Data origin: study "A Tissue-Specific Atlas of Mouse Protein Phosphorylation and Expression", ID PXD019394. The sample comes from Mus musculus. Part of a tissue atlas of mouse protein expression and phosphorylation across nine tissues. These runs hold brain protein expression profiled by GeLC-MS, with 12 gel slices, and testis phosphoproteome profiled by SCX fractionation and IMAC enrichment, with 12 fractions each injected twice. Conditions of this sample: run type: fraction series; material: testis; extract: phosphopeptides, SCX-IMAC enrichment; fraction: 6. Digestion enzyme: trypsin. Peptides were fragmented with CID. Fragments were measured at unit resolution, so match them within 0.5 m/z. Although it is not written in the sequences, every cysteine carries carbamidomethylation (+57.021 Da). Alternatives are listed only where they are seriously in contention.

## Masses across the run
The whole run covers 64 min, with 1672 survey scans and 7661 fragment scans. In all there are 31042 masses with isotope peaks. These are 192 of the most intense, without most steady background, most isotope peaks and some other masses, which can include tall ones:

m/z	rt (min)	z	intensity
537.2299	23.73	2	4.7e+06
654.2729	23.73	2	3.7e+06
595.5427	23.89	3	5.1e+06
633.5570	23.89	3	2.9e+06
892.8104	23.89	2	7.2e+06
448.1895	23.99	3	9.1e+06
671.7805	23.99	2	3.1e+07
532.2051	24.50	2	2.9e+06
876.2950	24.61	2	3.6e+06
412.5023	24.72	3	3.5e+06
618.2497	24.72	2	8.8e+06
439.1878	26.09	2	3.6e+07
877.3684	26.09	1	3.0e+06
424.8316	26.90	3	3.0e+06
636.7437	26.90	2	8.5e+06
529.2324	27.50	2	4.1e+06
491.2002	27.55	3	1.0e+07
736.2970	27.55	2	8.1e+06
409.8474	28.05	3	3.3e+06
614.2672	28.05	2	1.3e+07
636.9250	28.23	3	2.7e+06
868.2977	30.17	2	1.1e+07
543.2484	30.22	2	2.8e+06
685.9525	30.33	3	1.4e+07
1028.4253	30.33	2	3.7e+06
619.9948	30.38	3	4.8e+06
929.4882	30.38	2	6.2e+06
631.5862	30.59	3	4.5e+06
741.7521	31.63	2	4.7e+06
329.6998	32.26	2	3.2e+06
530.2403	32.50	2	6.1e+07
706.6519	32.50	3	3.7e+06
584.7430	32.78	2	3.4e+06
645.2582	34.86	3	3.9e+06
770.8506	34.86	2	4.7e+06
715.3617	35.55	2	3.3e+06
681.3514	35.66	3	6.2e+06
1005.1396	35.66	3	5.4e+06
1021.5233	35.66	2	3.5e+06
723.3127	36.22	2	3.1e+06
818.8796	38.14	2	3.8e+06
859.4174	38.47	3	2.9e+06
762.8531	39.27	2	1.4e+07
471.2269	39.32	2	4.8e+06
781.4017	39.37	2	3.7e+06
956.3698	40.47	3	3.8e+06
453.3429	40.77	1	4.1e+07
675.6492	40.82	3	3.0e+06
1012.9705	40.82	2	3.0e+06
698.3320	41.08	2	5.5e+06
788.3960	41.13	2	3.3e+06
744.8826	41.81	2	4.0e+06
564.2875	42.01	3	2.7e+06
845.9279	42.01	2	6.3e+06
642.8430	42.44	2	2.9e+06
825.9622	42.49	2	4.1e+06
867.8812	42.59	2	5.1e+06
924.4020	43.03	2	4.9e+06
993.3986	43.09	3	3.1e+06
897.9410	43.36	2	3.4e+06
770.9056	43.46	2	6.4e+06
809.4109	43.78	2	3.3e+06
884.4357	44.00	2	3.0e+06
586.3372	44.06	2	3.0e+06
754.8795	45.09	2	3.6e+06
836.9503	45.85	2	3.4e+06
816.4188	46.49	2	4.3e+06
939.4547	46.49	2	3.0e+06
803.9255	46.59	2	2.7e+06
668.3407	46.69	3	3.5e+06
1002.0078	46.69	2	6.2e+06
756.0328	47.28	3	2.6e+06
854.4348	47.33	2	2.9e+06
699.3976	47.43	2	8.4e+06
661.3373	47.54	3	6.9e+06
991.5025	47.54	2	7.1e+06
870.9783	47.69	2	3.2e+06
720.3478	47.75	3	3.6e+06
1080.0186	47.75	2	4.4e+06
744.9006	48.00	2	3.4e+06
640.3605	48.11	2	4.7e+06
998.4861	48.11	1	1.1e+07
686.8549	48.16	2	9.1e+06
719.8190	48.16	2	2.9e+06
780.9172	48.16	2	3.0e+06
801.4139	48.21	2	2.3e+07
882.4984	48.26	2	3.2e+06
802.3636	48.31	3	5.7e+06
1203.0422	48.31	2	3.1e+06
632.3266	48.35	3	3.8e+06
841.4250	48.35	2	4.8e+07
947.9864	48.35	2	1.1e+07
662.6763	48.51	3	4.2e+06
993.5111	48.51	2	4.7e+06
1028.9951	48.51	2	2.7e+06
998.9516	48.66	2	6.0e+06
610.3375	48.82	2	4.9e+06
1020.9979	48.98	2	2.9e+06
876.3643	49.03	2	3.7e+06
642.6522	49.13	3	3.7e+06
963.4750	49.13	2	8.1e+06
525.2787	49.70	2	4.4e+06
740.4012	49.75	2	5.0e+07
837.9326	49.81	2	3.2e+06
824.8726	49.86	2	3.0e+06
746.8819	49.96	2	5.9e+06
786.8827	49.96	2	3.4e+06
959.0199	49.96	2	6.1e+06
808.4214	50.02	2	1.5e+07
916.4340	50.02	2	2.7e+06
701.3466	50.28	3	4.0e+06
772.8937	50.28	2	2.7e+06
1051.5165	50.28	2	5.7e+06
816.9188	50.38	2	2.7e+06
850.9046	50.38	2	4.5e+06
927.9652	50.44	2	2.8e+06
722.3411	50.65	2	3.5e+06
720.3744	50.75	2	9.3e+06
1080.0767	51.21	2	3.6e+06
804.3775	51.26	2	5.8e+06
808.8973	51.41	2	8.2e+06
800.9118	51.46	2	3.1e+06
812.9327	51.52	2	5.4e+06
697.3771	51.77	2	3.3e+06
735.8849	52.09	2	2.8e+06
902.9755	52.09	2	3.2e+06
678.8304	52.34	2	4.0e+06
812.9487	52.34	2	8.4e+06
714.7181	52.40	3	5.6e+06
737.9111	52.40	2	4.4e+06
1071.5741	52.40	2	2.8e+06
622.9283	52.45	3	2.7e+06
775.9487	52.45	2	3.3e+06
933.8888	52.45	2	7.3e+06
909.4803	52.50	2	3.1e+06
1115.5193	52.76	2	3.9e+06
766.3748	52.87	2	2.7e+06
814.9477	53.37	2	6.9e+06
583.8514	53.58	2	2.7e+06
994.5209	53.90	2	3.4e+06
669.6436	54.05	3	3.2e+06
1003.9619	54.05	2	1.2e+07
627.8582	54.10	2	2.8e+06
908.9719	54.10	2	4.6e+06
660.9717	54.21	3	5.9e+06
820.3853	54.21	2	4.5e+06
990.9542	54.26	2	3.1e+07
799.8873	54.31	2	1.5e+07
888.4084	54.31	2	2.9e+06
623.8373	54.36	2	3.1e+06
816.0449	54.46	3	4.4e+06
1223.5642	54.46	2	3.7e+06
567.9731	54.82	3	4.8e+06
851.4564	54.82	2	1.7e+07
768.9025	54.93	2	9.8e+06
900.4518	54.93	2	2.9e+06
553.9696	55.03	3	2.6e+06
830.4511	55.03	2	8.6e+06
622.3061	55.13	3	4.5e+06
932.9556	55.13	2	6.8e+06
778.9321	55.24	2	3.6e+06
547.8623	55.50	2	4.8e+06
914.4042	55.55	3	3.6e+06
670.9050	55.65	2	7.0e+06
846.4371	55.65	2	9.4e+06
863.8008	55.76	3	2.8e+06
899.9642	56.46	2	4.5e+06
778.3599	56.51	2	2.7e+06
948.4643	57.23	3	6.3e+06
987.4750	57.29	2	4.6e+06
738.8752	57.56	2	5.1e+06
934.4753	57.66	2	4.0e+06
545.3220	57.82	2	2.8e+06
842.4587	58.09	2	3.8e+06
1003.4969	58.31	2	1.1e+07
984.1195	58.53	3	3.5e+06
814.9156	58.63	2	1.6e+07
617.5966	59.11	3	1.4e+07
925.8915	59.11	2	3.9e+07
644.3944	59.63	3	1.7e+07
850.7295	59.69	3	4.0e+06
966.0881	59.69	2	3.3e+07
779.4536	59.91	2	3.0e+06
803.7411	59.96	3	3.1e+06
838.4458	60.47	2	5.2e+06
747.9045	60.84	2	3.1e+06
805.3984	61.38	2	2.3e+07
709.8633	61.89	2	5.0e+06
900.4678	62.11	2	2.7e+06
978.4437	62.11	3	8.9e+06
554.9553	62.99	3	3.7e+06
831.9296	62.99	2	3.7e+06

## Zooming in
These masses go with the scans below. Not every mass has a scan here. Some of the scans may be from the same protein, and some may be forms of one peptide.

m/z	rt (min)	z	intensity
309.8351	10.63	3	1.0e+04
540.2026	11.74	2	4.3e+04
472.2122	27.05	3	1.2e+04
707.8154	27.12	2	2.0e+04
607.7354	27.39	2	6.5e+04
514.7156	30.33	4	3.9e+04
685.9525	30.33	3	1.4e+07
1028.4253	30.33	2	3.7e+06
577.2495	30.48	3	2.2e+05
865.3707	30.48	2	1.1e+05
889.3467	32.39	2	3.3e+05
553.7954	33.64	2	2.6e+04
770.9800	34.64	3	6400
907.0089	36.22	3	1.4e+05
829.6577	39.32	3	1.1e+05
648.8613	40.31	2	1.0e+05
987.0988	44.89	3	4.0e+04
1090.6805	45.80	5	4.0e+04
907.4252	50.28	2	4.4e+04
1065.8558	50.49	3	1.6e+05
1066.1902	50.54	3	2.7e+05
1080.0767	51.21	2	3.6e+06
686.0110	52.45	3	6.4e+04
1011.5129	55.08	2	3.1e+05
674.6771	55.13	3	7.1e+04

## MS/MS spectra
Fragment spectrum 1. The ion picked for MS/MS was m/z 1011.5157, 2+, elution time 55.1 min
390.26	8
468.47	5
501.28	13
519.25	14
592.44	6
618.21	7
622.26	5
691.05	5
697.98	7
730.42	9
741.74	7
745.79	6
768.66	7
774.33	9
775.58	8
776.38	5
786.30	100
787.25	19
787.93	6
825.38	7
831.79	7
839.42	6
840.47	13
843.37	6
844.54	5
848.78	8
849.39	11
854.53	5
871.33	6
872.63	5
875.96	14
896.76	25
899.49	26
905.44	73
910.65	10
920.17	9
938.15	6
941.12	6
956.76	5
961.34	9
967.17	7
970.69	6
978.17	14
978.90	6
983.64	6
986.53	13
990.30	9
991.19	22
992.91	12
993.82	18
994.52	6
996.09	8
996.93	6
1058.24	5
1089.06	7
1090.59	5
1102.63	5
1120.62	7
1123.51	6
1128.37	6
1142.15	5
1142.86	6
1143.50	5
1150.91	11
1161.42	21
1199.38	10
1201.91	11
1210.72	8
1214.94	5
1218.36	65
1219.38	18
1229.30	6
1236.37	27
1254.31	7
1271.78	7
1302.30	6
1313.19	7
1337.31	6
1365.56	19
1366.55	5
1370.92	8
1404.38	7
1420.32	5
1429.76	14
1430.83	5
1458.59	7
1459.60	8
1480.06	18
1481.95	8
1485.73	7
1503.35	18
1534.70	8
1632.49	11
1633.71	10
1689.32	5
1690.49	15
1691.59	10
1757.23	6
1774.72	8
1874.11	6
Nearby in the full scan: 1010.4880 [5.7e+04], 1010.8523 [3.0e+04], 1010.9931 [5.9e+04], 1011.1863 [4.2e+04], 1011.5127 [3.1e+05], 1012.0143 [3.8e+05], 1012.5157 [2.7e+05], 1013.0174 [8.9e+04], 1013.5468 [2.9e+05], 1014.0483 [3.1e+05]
Leading candidate: LVSQDNFGFDLPAVEAATK
Estimated probability: 99%
Peak assignments: [(390.26, "y4"), (501.28, "y5-H2O"), (519.25, "y5"), (618.21, "y6"), (786.30, "y8"), (843.37, "b8-H2O"), (899.49, "y9"), (905.44, "y17 2+"), (990.30, "b9-H2O"), (991.19, "b9-NH3"), (1123.51, "b10"), (1143.50, "y11-H2O"), (1161.42, "y11"), (1218.36, "y12"), (1236.37, "b11"), (1365.56, "y13"), (1366.55, "y13 13C"), (1404.38, "b13"), (1485.73, "b14-H2O"), (1632.49, "b15"), (1774.72, "b17")]

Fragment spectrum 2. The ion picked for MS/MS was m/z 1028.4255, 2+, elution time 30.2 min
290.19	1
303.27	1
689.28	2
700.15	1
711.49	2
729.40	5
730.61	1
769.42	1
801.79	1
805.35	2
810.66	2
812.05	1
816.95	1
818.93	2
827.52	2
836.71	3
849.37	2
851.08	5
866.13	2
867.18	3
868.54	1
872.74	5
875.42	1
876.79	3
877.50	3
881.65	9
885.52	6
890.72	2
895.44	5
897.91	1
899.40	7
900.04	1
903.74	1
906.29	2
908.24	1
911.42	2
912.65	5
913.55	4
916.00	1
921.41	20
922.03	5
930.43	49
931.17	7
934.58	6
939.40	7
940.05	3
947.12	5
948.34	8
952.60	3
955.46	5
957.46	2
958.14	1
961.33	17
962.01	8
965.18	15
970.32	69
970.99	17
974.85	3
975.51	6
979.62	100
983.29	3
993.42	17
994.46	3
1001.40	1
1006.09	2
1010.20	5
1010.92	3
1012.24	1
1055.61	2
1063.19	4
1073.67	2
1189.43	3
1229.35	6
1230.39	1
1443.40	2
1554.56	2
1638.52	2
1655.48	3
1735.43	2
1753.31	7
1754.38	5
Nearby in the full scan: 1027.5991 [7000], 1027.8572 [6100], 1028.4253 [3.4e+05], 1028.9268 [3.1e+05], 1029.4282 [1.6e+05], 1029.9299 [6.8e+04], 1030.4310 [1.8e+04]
Leading candidate: TSS[Phospho]KESS[Phospho]PVPS[Phospho]PTLDRK
Estimated probability: 85%
Peak assignments: [(711.49, "y6-H2O"), (729.40, "y6"), (851.08, "y14 2+"), (867.18, "b7"), (885.52, "y15-H3PO4 2+"), (895.44, "y8-H3PO4"), (934.58, "y15 2+"), (947.12, "b8-NH3"), (965.18, "b9-H3PO4"), (975.51, "y8-H2O"), (979.62, "precursor-H3PO4 2+"), (993.42, "y8"), (1063.19, "b9"), (1189.43, "y10"), (1229.35, "b11-H3PO4"), (1230.39, "b11-H3PO4 13C"), (1638.52, "b14"), (1655.48, "b15-H3PO4")]

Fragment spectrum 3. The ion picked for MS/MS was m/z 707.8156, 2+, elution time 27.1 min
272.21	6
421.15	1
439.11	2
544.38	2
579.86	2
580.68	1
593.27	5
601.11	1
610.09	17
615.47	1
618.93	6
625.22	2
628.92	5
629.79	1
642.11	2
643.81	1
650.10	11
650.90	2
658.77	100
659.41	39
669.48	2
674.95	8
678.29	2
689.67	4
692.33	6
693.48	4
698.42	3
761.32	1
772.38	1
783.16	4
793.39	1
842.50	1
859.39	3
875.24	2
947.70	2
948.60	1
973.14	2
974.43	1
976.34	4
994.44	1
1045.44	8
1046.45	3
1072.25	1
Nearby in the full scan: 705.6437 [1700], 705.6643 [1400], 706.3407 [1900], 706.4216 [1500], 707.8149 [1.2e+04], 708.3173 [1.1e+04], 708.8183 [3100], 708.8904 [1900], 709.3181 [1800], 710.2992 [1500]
Leading candidate: SAAIVNS[Phospho]PRS[Phospho]PR
Estimated probability: 99%
Peak assignments: [(272.21, "y2"), (544.38, "y9-H3PO4 2+"), (579.86, "y10-H3PO4 2+"), (593.27, "y9 2+"), (625.22, "b7-H3PO4"), (628.92, "y10 2+"), (658.77, "precursor-H3PO4 2+"), (692.33, "y5"), (761.32, "y6-H3PO4"), (859.39, "y6"), (974.43, "y8-H3PO4"), (976.34, "b9"), (1045.44, "b10-H3PO4"), (1046.45, "b10-H3PO4 13C")]

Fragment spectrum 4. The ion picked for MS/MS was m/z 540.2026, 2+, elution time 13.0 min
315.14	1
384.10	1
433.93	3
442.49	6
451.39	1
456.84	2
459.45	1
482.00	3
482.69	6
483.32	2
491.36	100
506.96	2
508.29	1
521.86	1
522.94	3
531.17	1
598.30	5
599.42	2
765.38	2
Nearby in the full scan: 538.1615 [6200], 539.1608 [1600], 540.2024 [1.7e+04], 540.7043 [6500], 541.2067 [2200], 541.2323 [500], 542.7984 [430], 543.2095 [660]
Leading candidate: unknown

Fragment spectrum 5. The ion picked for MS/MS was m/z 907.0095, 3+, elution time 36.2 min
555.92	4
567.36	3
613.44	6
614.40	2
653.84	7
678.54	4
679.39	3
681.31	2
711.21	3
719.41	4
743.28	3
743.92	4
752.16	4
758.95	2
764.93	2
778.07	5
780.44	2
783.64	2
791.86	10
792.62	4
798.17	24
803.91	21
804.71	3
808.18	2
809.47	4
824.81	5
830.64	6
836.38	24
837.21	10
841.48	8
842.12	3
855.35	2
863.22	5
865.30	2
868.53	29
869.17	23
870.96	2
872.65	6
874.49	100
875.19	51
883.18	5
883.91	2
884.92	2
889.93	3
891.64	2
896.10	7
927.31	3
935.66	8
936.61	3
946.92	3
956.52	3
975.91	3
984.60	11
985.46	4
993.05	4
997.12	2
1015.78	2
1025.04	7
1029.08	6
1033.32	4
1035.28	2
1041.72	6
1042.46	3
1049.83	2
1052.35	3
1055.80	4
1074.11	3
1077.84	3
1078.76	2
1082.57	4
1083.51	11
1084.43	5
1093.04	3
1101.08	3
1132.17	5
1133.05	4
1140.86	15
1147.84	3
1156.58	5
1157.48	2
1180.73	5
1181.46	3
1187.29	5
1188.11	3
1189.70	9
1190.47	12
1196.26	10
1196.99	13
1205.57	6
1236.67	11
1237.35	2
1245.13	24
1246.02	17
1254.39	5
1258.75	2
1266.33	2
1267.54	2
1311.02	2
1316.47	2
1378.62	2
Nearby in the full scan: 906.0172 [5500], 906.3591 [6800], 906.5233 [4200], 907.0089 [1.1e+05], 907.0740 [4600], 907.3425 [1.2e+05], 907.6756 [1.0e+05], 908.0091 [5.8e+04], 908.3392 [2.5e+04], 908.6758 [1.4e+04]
Leading candidate: VIENT[Phospho]DGS[Phospho]EEEMDARDSDFNGTK
Estimated probability: 90%
Could also be: VIENT[Phospho]DGSEEEMDARDS[Phospho]DFNGTK, 10%
Peak assignments (best match): [(681.31, "y6"), (791.86, "b14-H3PO4 2+"), (803.91, "y21-H3PO4 3+"), (836.38, "y21 3+"), (874.49, "precursor-H3PO4 3+"), (927.31, "b16-H3PO4 2+"), (935.66, "y17-H3PO4 2+"), (984.60, "y17 2+"), (1083.51, "y19-H3PO4 2+"), (1189.70, "y20 2+"), (1236.67, "b21 2+"), (1245.13, "y21-H2O 2+")]

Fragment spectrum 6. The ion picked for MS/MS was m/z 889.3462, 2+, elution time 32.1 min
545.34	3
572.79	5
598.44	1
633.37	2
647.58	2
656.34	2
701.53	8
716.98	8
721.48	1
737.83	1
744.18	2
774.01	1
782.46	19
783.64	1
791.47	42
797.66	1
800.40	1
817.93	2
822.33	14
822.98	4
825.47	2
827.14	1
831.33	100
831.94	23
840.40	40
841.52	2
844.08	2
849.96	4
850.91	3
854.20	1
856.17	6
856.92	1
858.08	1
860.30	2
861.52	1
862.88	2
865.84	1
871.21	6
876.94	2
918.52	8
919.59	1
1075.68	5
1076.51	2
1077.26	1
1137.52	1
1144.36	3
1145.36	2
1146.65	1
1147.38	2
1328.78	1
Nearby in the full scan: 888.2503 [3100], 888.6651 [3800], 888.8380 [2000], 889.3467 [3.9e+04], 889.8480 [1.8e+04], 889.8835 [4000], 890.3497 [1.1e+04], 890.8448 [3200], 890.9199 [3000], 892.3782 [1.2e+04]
Leading candidate: [Gln->pyro-Glu]-QTS[Phospho]SS[Phospho]PEGCGVEIKR
Estimated probability: 40%
Could also be: [Gln->pyro-Glu]-QTSS[Phospho]S[Phospho]PEGCGVEIKR, 35%; [Gln->pyro-Glu]-QT[Phospho]SSS[Phospho]PEGCGVEIKR, 15%
Peak assignments (best match): [(545.34, "y4"), (572.79, "y10 2+"), (633.37, "b6-H3PO4"), (701.53, "y6"), (840.40, "precursor-H3PO4 2+"), (860.30, "b7"), (918.52, "y8"), (919.59, "y8 13C")]

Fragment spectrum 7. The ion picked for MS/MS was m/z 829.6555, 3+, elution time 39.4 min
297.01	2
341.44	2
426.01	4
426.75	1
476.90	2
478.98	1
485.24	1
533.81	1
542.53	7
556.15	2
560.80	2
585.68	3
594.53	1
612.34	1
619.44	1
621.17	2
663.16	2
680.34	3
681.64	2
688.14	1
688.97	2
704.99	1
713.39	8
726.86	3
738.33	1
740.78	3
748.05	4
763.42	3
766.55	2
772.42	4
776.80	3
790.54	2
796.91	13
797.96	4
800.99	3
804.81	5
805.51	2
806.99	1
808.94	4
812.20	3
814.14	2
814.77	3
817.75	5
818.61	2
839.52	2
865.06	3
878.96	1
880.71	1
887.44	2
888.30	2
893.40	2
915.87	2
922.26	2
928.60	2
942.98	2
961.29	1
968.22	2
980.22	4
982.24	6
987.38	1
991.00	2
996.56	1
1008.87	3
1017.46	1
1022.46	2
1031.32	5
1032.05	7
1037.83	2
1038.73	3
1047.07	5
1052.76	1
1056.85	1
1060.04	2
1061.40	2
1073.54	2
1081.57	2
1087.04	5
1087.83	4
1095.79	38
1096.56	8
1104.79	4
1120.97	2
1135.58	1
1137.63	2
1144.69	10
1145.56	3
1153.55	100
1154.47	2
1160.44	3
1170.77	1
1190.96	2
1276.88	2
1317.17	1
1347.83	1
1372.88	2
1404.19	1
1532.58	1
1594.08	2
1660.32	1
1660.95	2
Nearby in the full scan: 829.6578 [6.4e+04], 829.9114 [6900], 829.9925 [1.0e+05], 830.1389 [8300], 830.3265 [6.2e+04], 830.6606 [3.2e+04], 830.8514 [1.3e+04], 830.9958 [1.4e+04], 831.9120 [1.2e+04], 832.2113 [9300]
Leading candidate: KQSQIQNQQSS[Phospho]DLDS[Phospho]DVEDY
Estimated probability: 65%
Could also be: KQSQIQNQQS[Phospho]SDLDS[Phospho]DVEDY, 25%
Peak assignments (best match): [(297.01, "y2"), (426.01, "y3"), (713.39, "b6"), (726.86, "b12 2+"), (796.91, "precursor-H3PO4 3+"), (1022.46, "b17-H2O 2+"), (1031.32, "b17 2+"), (1047.07, "b18-H3PO4 2+"), (1087.04, "b18-H2O 2+"), (1095.79, "b18 2+"), (1104.79, "b19-H3PO4 2+"), (1144.69, "b19-H2O 2+"), (1153.55, "b19 2+")]

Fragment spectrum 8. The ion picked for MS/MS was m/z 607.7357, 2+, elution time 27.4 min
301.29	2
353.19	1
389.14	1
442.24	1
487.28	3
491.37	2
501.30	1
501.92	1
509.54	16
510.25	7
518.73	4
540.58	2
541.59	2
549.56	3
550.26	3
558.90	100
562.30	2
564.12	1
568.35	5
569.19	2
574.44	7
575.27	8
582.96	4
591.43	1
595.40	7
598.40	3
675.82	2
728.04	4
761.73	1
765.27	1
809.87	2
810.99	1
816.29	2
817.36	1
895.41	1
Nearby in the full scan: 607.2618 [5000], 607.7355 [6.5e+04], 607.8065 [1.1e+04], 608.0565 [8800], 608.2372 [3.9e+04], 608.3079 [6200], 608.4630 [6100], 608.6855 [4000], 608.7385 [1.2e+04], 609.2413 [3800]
Leading candidate: YRS[Phospho]PYS[Phospho]GPK
Estimated probability: 65%
Could also be: YRS[Phospho]PY[Phospho]SGPK, 25%
Peak assignments (best match): [(389.14, "b3-H3PO4"), (487.28, "b3"), (558.90, "precursor-H3PO4 2+"), (816.29, "b6-H3PO4"), (817.36, "b6-H3PO4 13C")]

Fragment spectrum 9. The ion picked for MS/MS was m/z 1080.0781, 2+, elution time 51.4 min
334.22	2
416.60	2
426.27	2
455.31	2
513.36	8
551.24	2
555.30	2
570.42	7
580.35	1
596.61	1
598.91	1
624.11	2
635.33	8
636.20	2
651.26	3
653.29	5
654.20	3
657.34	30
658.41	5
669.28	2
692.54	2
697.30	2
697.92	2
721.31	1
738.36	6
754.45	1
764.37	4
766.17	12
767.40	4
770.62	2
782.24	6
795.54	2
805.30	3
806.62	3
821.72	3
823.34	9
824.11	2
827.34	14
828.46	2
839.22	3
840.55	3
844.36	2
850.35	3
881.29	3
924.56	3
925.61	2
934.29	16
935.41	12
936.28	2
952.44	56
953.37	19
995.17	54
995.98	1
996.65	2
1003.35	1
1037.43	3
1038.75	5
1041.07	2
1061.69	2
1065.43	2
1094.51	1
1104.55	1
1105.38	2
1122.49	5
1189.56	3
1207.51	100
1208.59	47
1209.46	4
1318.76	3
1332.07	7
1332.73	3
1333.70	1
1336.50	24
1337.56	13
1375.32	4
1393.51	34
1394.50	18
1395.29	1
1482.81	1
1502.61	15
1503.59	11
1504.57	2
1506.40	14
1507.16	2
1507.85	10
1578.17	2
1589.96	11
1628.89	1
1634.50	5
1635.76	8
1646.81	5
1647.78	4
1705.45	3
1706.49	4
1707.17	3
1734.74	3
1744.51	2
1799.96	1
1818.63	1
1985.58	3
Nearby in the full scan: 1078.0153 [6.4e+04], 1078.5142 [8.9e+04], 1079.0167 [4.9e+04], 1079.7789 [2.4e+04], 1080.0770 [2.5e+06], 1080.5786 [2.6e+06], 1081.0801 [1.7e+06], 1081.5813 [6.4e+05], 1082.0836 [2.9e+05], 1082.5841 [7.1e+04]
Leading candidate: not identified

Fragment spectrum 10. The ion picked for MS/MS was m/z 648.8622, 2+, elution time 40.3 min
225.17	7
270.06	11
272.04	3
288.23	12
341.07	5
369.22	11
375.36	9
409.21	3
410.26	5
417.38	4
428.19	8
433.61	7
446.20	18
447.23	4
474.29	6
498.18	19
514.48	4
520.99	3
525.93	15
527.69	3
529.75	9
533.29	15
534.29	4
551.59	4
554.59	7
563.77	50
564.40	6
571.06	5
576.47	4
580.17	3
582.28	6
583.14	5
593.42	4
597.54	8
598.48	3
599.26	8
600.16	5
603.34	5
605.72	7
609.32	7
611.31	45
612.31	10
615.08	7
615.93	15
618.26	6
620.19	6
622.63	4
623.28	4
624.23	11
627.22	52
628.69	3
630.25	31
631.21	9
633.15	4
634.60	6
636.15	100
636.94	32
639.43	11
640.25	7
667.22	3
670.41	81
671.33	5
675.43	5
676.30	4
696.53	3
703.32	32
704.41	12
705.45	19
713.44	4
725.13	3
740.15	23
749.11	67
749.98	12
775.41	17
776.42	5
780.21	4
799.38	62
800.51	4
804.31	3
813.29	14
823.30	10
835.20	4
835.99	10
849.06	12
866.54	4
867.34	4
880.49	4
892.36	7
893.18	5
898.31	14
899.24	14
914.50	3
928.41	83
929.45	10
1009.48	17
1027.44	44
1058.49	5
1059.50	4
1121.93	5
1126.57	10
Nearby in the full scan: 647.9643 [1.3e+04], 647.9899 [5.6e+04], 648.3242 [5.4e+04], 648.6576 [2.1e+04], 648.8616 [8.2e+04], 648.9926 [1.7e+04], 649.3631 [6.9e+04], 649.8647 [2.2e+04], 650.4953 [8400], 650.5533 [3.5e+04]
Leading candidate: AVVVEEPVGELR
Estimated probability: 99%
Peak assignments: [(270.06, "b3"), (288.23, "y2"), (369.22, "b4"), (474.29, "y4"), (498.18, "b5"), (563.77, "y10 2+"), (599.26, "a6"), (609.32, "b6-H2O"), (627.22, "b6"), (670.41, "y6"), (671.33, "y6 13C"), (799.38, "y7"), (800.51, "y7 13C"), (823.30, "b8"), (880.49, "b9"), (928.41, "y8"), (929.45, "y8 13C"), (1009.48, "b10"), (1027.44, "y9"), (1126.57, "y10")]

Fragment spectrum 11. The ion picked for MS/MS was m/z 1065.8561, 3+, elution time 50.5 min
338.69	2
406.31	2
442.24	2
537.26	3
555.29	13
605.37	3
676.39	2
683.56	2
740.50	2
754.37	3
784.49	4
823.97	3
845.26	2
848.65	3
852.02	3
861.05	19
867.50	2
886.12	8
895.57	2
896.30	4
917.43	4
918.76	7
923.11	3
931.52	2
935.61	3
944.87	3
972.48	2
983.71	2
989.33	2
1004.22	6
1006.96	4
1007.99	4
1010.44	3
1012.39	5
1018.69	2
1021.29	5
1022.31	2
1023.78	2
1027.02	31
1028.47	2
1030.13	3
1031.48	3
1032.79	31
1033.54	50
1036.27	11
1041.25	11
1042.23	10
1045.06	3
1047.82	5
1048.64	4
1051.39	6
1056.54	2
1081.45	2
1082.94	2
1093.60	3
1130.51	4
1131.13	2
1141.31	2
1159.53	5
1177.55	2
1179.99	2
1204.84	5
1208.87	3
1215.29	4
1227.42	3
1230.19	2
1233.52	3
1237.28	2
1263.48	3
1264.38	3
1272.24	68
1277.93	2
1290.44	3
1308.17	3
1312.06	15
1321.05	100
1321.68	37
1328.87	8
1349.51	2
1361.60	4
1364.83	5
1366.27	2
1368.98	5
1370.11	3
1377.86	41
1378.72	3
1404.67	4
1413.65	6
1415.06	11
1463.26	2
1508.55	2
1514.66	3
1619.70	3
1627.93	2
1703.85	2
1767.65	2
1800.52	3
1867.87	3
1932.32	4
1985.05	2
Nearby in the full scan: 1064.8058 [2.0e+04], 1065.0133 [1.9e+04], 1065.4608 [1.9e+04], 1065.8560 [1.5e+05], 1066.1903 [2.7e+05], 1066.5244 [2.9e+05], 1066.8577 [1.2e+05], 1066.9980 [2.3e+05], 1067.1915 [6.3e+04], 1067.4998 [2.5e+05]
Leading candidate: APTTALPQGVVMAAS[Phospho]PGSLHSPQQLAEEATR
Estimated probability: 90%
Peak assignments: [(338.69, "y6 2+"), (442.24, "b5"), (537.26, "b6-H2O"), (555.29, "b6"), (605.37, "y5"), (861.05, "y16 2+"), (886.12, "y26-H3PO4 3+"), (917.43, "y8"), (1027.02, "b22-H3PO4 2+"), (1028.47, "y9-NH3"), (1033.54, "precursor-H3PO4 3+"), (1036.27, "y30-H2O 3+"), (1130.51, "y21 2+"), (1159.53, "y23-H3PO4 2+"), (1272.24, "y25-H3PO4 2+ or y24 2+"), (1312.06, "b27-H3PO4 2+ or y25-H2O 2+"), (1321.05, "y25 2+"), (1328.87, "y26-H3PO4 2+"), (1377.86, "y26 2+"), (1415.06, "y28-H3PO4 2+"), (1703.85, "y16-NH3")]

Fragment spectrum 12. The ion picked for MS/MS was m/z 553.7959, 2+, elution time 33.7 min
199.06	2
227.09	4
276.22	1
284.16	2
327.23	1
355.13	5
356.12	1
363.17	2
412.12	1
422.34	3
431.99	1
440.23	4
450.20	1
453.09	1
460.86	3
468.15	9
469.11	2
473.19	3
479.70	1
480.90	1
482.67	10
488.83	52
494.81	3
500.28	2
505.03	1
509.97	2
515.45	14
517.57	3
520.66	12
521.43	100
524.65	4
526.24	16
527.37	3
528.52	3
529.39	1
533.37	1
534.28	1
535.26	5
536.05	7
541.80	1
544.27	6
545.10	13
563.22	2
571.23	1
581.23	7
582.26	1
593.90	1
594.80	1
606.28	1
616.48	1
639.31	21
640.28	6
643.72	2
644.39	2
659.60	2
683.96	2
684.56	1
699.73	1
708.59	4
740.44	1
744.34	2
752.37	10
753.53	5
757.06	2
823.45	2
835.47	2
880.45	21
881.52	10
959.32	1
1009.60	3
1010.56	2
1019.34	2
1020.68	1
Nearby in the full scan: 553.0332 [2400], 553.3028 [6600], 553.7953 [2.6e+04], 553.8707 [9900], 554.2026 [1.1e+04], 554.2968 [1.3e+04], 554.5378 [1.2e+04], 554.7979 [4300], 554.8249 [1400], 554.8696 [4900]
Leading candidate: PEGAIIYTSR
Estimated probability: 99%
Peak assignments: [(199.06, "a2"), (227.09, "b2"), (284.16, "b3"), (355.13, "b4"), (356.12, "b4 13C"), (363.17, "y3"), (440.23, "a5"), (468.15, "b5"), (469.11, "b5 13C"), (526.24, "y4"), (527.37, "y4 13C"), (545.10, "precursor-H2O 2+"), (581.23, "b6"), (582.26, "b6 13C"), (639.31, "y5"), (640.28, "y5 13C"), (744.34, "b7"), (752.37, "y6"), (753.53, "y6 13C"), (880.45, "y8"), (881.52, "y8 13C"), (1009.60, "y9"), (1010.56, "y9 13C")]

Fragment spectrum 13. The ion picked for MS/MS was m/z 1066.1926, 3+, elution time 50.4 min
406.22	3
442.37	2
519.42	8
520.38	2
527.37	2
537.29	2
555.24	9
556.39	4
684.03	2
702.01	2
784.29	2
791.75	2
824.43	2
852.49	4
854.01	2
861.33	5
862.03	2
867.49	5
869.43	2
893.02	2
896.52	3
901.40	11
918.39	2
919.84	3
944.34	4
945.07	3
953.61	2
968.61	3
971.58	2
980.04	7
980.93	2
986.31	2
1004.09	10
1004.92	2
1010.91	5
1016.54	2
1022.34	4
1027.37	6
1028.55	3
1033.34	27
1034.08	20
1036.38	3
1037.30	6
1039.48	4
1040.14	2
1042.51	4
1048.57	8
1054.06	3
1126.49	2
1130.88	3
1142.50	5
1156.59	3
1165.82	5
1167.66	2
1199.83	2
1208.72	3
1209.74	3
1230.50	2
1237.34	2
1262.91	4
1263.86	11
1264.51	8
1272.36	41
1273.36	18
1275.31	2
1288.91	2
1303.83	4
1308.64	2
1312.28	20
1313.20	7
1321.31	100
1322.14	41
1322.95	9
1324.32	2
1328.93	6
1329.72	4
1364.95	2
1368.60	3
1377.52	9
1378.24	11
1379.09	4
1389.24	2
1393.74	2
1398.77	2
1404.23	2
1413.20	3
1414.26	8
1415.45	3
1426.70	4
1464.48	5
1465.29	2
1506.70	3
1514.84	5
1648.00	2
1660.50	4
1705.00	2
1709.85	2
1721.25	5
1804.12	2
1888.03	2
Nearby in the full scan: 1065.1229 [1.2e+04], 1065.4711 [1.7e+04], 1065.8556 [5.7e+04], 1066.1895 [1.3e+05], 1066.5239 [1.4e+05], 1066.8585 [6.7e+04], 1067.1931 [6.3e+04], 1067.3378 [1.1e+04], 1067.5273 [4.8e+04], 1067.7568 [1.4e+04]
Leading candidate: APTTALPQGVVMAAS[Phospho]PGSLHSPQQ[Deamidated]LAEEATR
Estimated probability: 40%
Could also be: APTTALPQGVVMAAS[Phospho]PGSLHSPQQLAEEATR via the M+1 peak, 25%; APTTALPQGVVMAAS[Phospho]PGSLHSPQ[Deamidated]QLAEEATR, 10%; APTTALPQGVVMAASPGSLHS[Phospho]PQQLAEEATR via the M+1 peak, 5%
Peak assignments (best match): [(442.37, "b5"), (555.24, "b6"), (556.39, "b6 13C"), (861.33, "y16 2+"), (901.40, "y8-NH3"), (945.07, "y17 2+"), (1230.50, "y11"), (1308.64, "b14"), (1312.28, "b27-H3PO4 2+"), (1321.31, "y25 2+"), (1378.24, "y26 2+"), (1464.48, "y28 2+")]

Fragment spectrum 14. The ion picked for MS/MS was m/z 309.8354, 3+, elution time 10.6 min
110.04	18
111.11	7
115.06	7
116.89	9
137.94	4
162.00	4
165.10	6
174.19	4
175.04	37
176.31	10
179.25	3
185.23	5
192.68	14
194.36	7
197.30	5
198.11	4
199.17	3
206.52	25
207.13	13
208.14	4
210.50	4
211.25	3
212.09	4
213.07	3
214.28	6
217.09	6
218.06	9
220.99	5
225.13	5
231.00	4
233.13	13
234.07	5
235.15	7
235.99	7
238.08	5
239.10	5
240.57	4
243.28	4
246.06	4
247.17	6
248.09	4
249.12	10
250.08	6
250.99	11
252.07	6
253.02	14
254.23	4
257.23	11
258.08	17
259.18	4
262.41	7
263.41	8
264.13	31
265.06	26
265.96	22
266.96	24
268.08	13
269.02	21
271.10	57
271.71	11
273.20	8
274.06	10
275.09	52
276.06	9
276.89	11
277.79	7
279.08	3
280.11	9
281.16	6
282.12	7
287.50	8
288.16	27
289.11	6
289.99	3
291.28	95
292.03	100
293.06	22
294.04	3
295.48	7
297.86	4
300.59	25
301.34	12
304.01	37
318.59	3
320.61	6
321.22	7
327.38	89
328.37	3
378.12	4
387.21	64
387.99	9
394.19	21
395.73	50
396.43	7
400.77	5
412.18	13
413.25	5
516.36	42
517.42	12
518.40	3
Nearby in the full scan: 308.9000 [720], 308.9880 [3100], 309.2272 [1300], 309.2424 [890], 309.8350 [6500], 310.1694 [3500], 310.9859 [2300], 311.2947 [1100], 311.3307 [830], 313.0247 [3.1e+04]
Leading candidate: HHHEVLR
Estimated probability: 99%
Peak assignments: [(110.04, "imm(H)"), (175.04, "y1"), (206.52, "b3 2+"), (264.13, "y6 3+"), (271.10, "b4 2+"), (275.09, "b2"), (288.16, "y2"), (304.01, "precursor-H2O 3+"), (327.38, "y5 2+"), (387.21, "y3"), (395.73, "y6 2+"), (412.18, "b3"), (413.25, "b3 13C"), (516.36, "y4"), (517.42, "y4 13C")]

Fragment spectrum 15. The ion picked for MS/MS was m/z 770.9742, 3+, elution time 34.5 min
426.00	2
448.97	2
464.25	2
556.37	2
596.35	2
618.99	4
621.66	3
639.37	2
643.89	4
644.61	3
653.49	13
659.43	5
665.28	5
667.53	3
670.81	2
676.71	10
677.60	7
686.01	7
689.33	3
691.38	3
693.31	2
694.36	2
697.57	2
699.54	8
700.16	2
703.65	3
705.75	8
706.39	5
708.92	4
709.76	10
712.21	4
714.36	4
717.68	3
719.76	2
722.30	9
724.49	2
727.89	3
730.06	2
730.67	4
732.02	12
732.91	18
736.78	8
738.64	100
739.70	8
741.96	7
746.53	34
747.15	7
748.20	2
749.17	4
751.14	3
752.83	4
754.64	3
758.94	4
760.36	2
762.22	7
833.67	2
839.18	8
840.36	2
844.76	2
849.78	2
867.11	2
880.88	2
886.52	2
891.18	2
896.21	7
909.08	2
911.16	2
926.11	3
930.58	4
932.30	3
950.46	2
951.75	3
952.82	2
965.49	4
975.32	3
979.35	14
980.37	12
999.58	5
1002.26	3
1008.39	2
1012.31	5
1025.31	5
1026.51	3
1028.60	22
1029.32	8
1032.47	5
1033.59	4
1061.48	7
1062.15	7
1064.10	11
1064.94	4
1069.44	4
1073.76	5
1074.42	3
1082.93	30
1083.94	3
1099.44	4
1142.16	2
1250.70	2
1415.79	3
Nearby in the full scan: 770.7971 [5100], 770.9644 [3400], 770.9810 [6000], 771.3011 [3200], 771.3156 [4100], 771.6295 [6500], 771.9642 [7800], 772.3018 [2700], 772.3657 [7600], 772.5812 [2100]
Leading candidate: [Acetyl]-M[Oxidation]DGEEKTYGGCEGPDAM[Oxidation]YVK
Estimated probability: 90%
Peak assignments: [(621.66, "y11 2+"), (699.54, "b12-NH3 2+ or b12-H2O 2+"), (730.06, "b6-H2O"), (732.02, "y13 2+"), (736.78, "b13 2+"), (839.18, "y7"), (840.36, "y7 13C"), (896.21, "y8"), (951.75, "b17 2+"), (975.32, "y17 2+"), (1012.31, "b8"), (1025.31, "y9"), (1082.93, "b19 2+")]

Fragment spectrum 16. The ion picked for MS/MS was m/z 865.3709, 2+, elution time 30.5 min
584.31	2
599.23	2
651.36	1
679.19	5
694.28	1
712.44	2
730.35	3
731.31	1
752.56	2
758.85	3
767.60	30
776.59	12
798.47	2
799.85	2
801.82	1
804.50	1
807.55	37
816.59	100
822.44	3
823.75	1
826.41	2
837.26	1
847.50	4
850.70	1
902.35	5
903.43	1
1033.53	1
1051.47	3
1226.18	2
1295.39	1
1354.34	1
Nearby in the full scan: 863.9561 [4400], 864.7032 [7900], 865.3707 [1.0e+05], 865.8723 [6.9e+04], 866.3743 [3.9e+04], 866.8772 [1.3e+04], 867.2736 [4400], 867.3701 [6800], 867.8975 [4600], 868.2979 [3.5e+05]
Leading candidate: [Gln->pyro-Glu]-QRS[Phospho]PFPGS[Phospho]PEQTKK
Estimated probability: 90%
Could also be: [Gln->pyro-Glu]-QRS[Phospho]PFPGSPEQT[Phospho]KK, 5%
Peak assignments (best match): [(679.19, "b5"), (730.35, "y6"), (731.31, "y6 13C"), (816.59, "precursor-H3PO4 2+"), (902.35, "b8-H3PO4"), (903.43, "b8-H3PO4 13C"), (1051.47, "y9")]

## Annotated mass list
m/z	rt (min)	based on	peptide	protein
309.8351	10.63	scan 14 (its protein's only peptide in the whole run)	HHHEVLR	Ncoa2 (rests on one peptide)
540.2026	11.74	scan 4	unlabelled	-
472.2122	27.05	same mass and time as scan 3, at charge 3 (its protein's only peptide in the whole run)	SAAIVNS[Phospho]PRS[Phospho]PR	Rfx5 (rests on one peptide)
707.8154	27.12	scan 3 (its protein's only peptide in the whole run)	SAAIVNS[Phospho]PRS[Phospho]PR	Rfx5 (rests on one peptide)
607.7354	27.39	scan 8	YRS[Phospho]PYS[Phospho]GPK (site uncertain)	Rbm39
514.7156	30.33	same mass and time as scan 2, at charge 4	TSS[Phospho]KESS[Phospho]PVPS[Phospho]PTLDRK	Sptbn1
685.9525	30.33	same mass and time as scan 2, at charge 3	TSS[Phospho]KESS[Phospho]PVPS[Phospho]PTLDRK	Sptbn1
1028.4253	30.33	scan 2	TSS[Phospho]KESS[Phospho]PVPS[Phospho]PTLDRK	Sptbn1
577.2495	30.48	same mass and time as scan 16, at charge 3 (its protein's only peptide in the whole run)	[Gln->pyro-Glu]-QRS[Phospho]PFPGS[Phospho]PEQTKK (site uncertain)	Wdr4 (rests on one peptide)
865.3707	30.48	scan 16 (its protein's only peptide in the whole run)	[Gln->pyro-Glu]-QRS[Phospho]PFPGS[Phospho]PEQTKK (site uncertain)	Wdr4 (rests on one peptide)
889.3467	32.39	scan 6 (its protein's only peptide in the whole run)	[Gln->pyro-Glu]-QTS[Phospho]SS[Phospho]PEGCGVEIKR (site uncertain)	Ercc4 (rests on one peptide)
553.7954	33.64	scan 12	PEGAIIYTSR	Pfas
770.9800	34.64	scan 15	[Acetyl]-M[Oxidation]DGEEKTYGGCEGPDAM[Oxidation]YVK	Eloc
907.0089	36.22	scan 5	VIENT[Phospho]DGS[Phospho]EEEMDARDSDFNGTK (site uncertain)	Myh11
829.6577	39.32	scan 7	KQSQIQNQQSS[Phospho]DLDS[Phospho]DVEDY (site uncertain)	Lig1
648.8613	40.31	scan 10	AVVVEEPVGELR	Pfas
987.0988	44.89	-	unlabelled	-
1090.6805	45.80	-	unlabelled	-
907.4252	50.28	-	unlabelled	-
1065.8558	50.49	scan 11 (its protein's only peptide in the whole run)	APTTALPQGVVMAAS[Phospho]PGSLHSPQQLAEEATR	Crem (rests on one peptide)
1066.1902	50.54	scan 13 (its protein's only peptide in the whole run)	APTTALPQGVVMAAS[Phospho]PGSLHSPQQ[Deamidated]LAEEATR (only a guess)	Crem, if the peptide is right (rests on one peptide)
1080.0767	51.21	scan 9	unlabelled	-
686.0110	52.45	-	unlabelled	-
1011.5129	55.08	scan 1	LVSQDNFGFDLPAVEAATK	Sptbn1
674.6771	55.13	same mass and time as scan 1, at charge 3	LVSQDNFGFDLPAVEAATK	Sptbn1

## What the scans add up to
- Scans 1 and 2: 2 peptides of Spectrin beta chain, non-erythrocytic 1 (Sptbn1, Q62261). These scans cover residues 444-462 and 2158-2174 of its 2363 residues.
- Scans 10 and 12: 2 peptides of Phosphoribosylformylglycinamidine synthase (Pfas, Q5SUR0). These scans cover residues 532-541 and 996-1007 of its 1337 residues.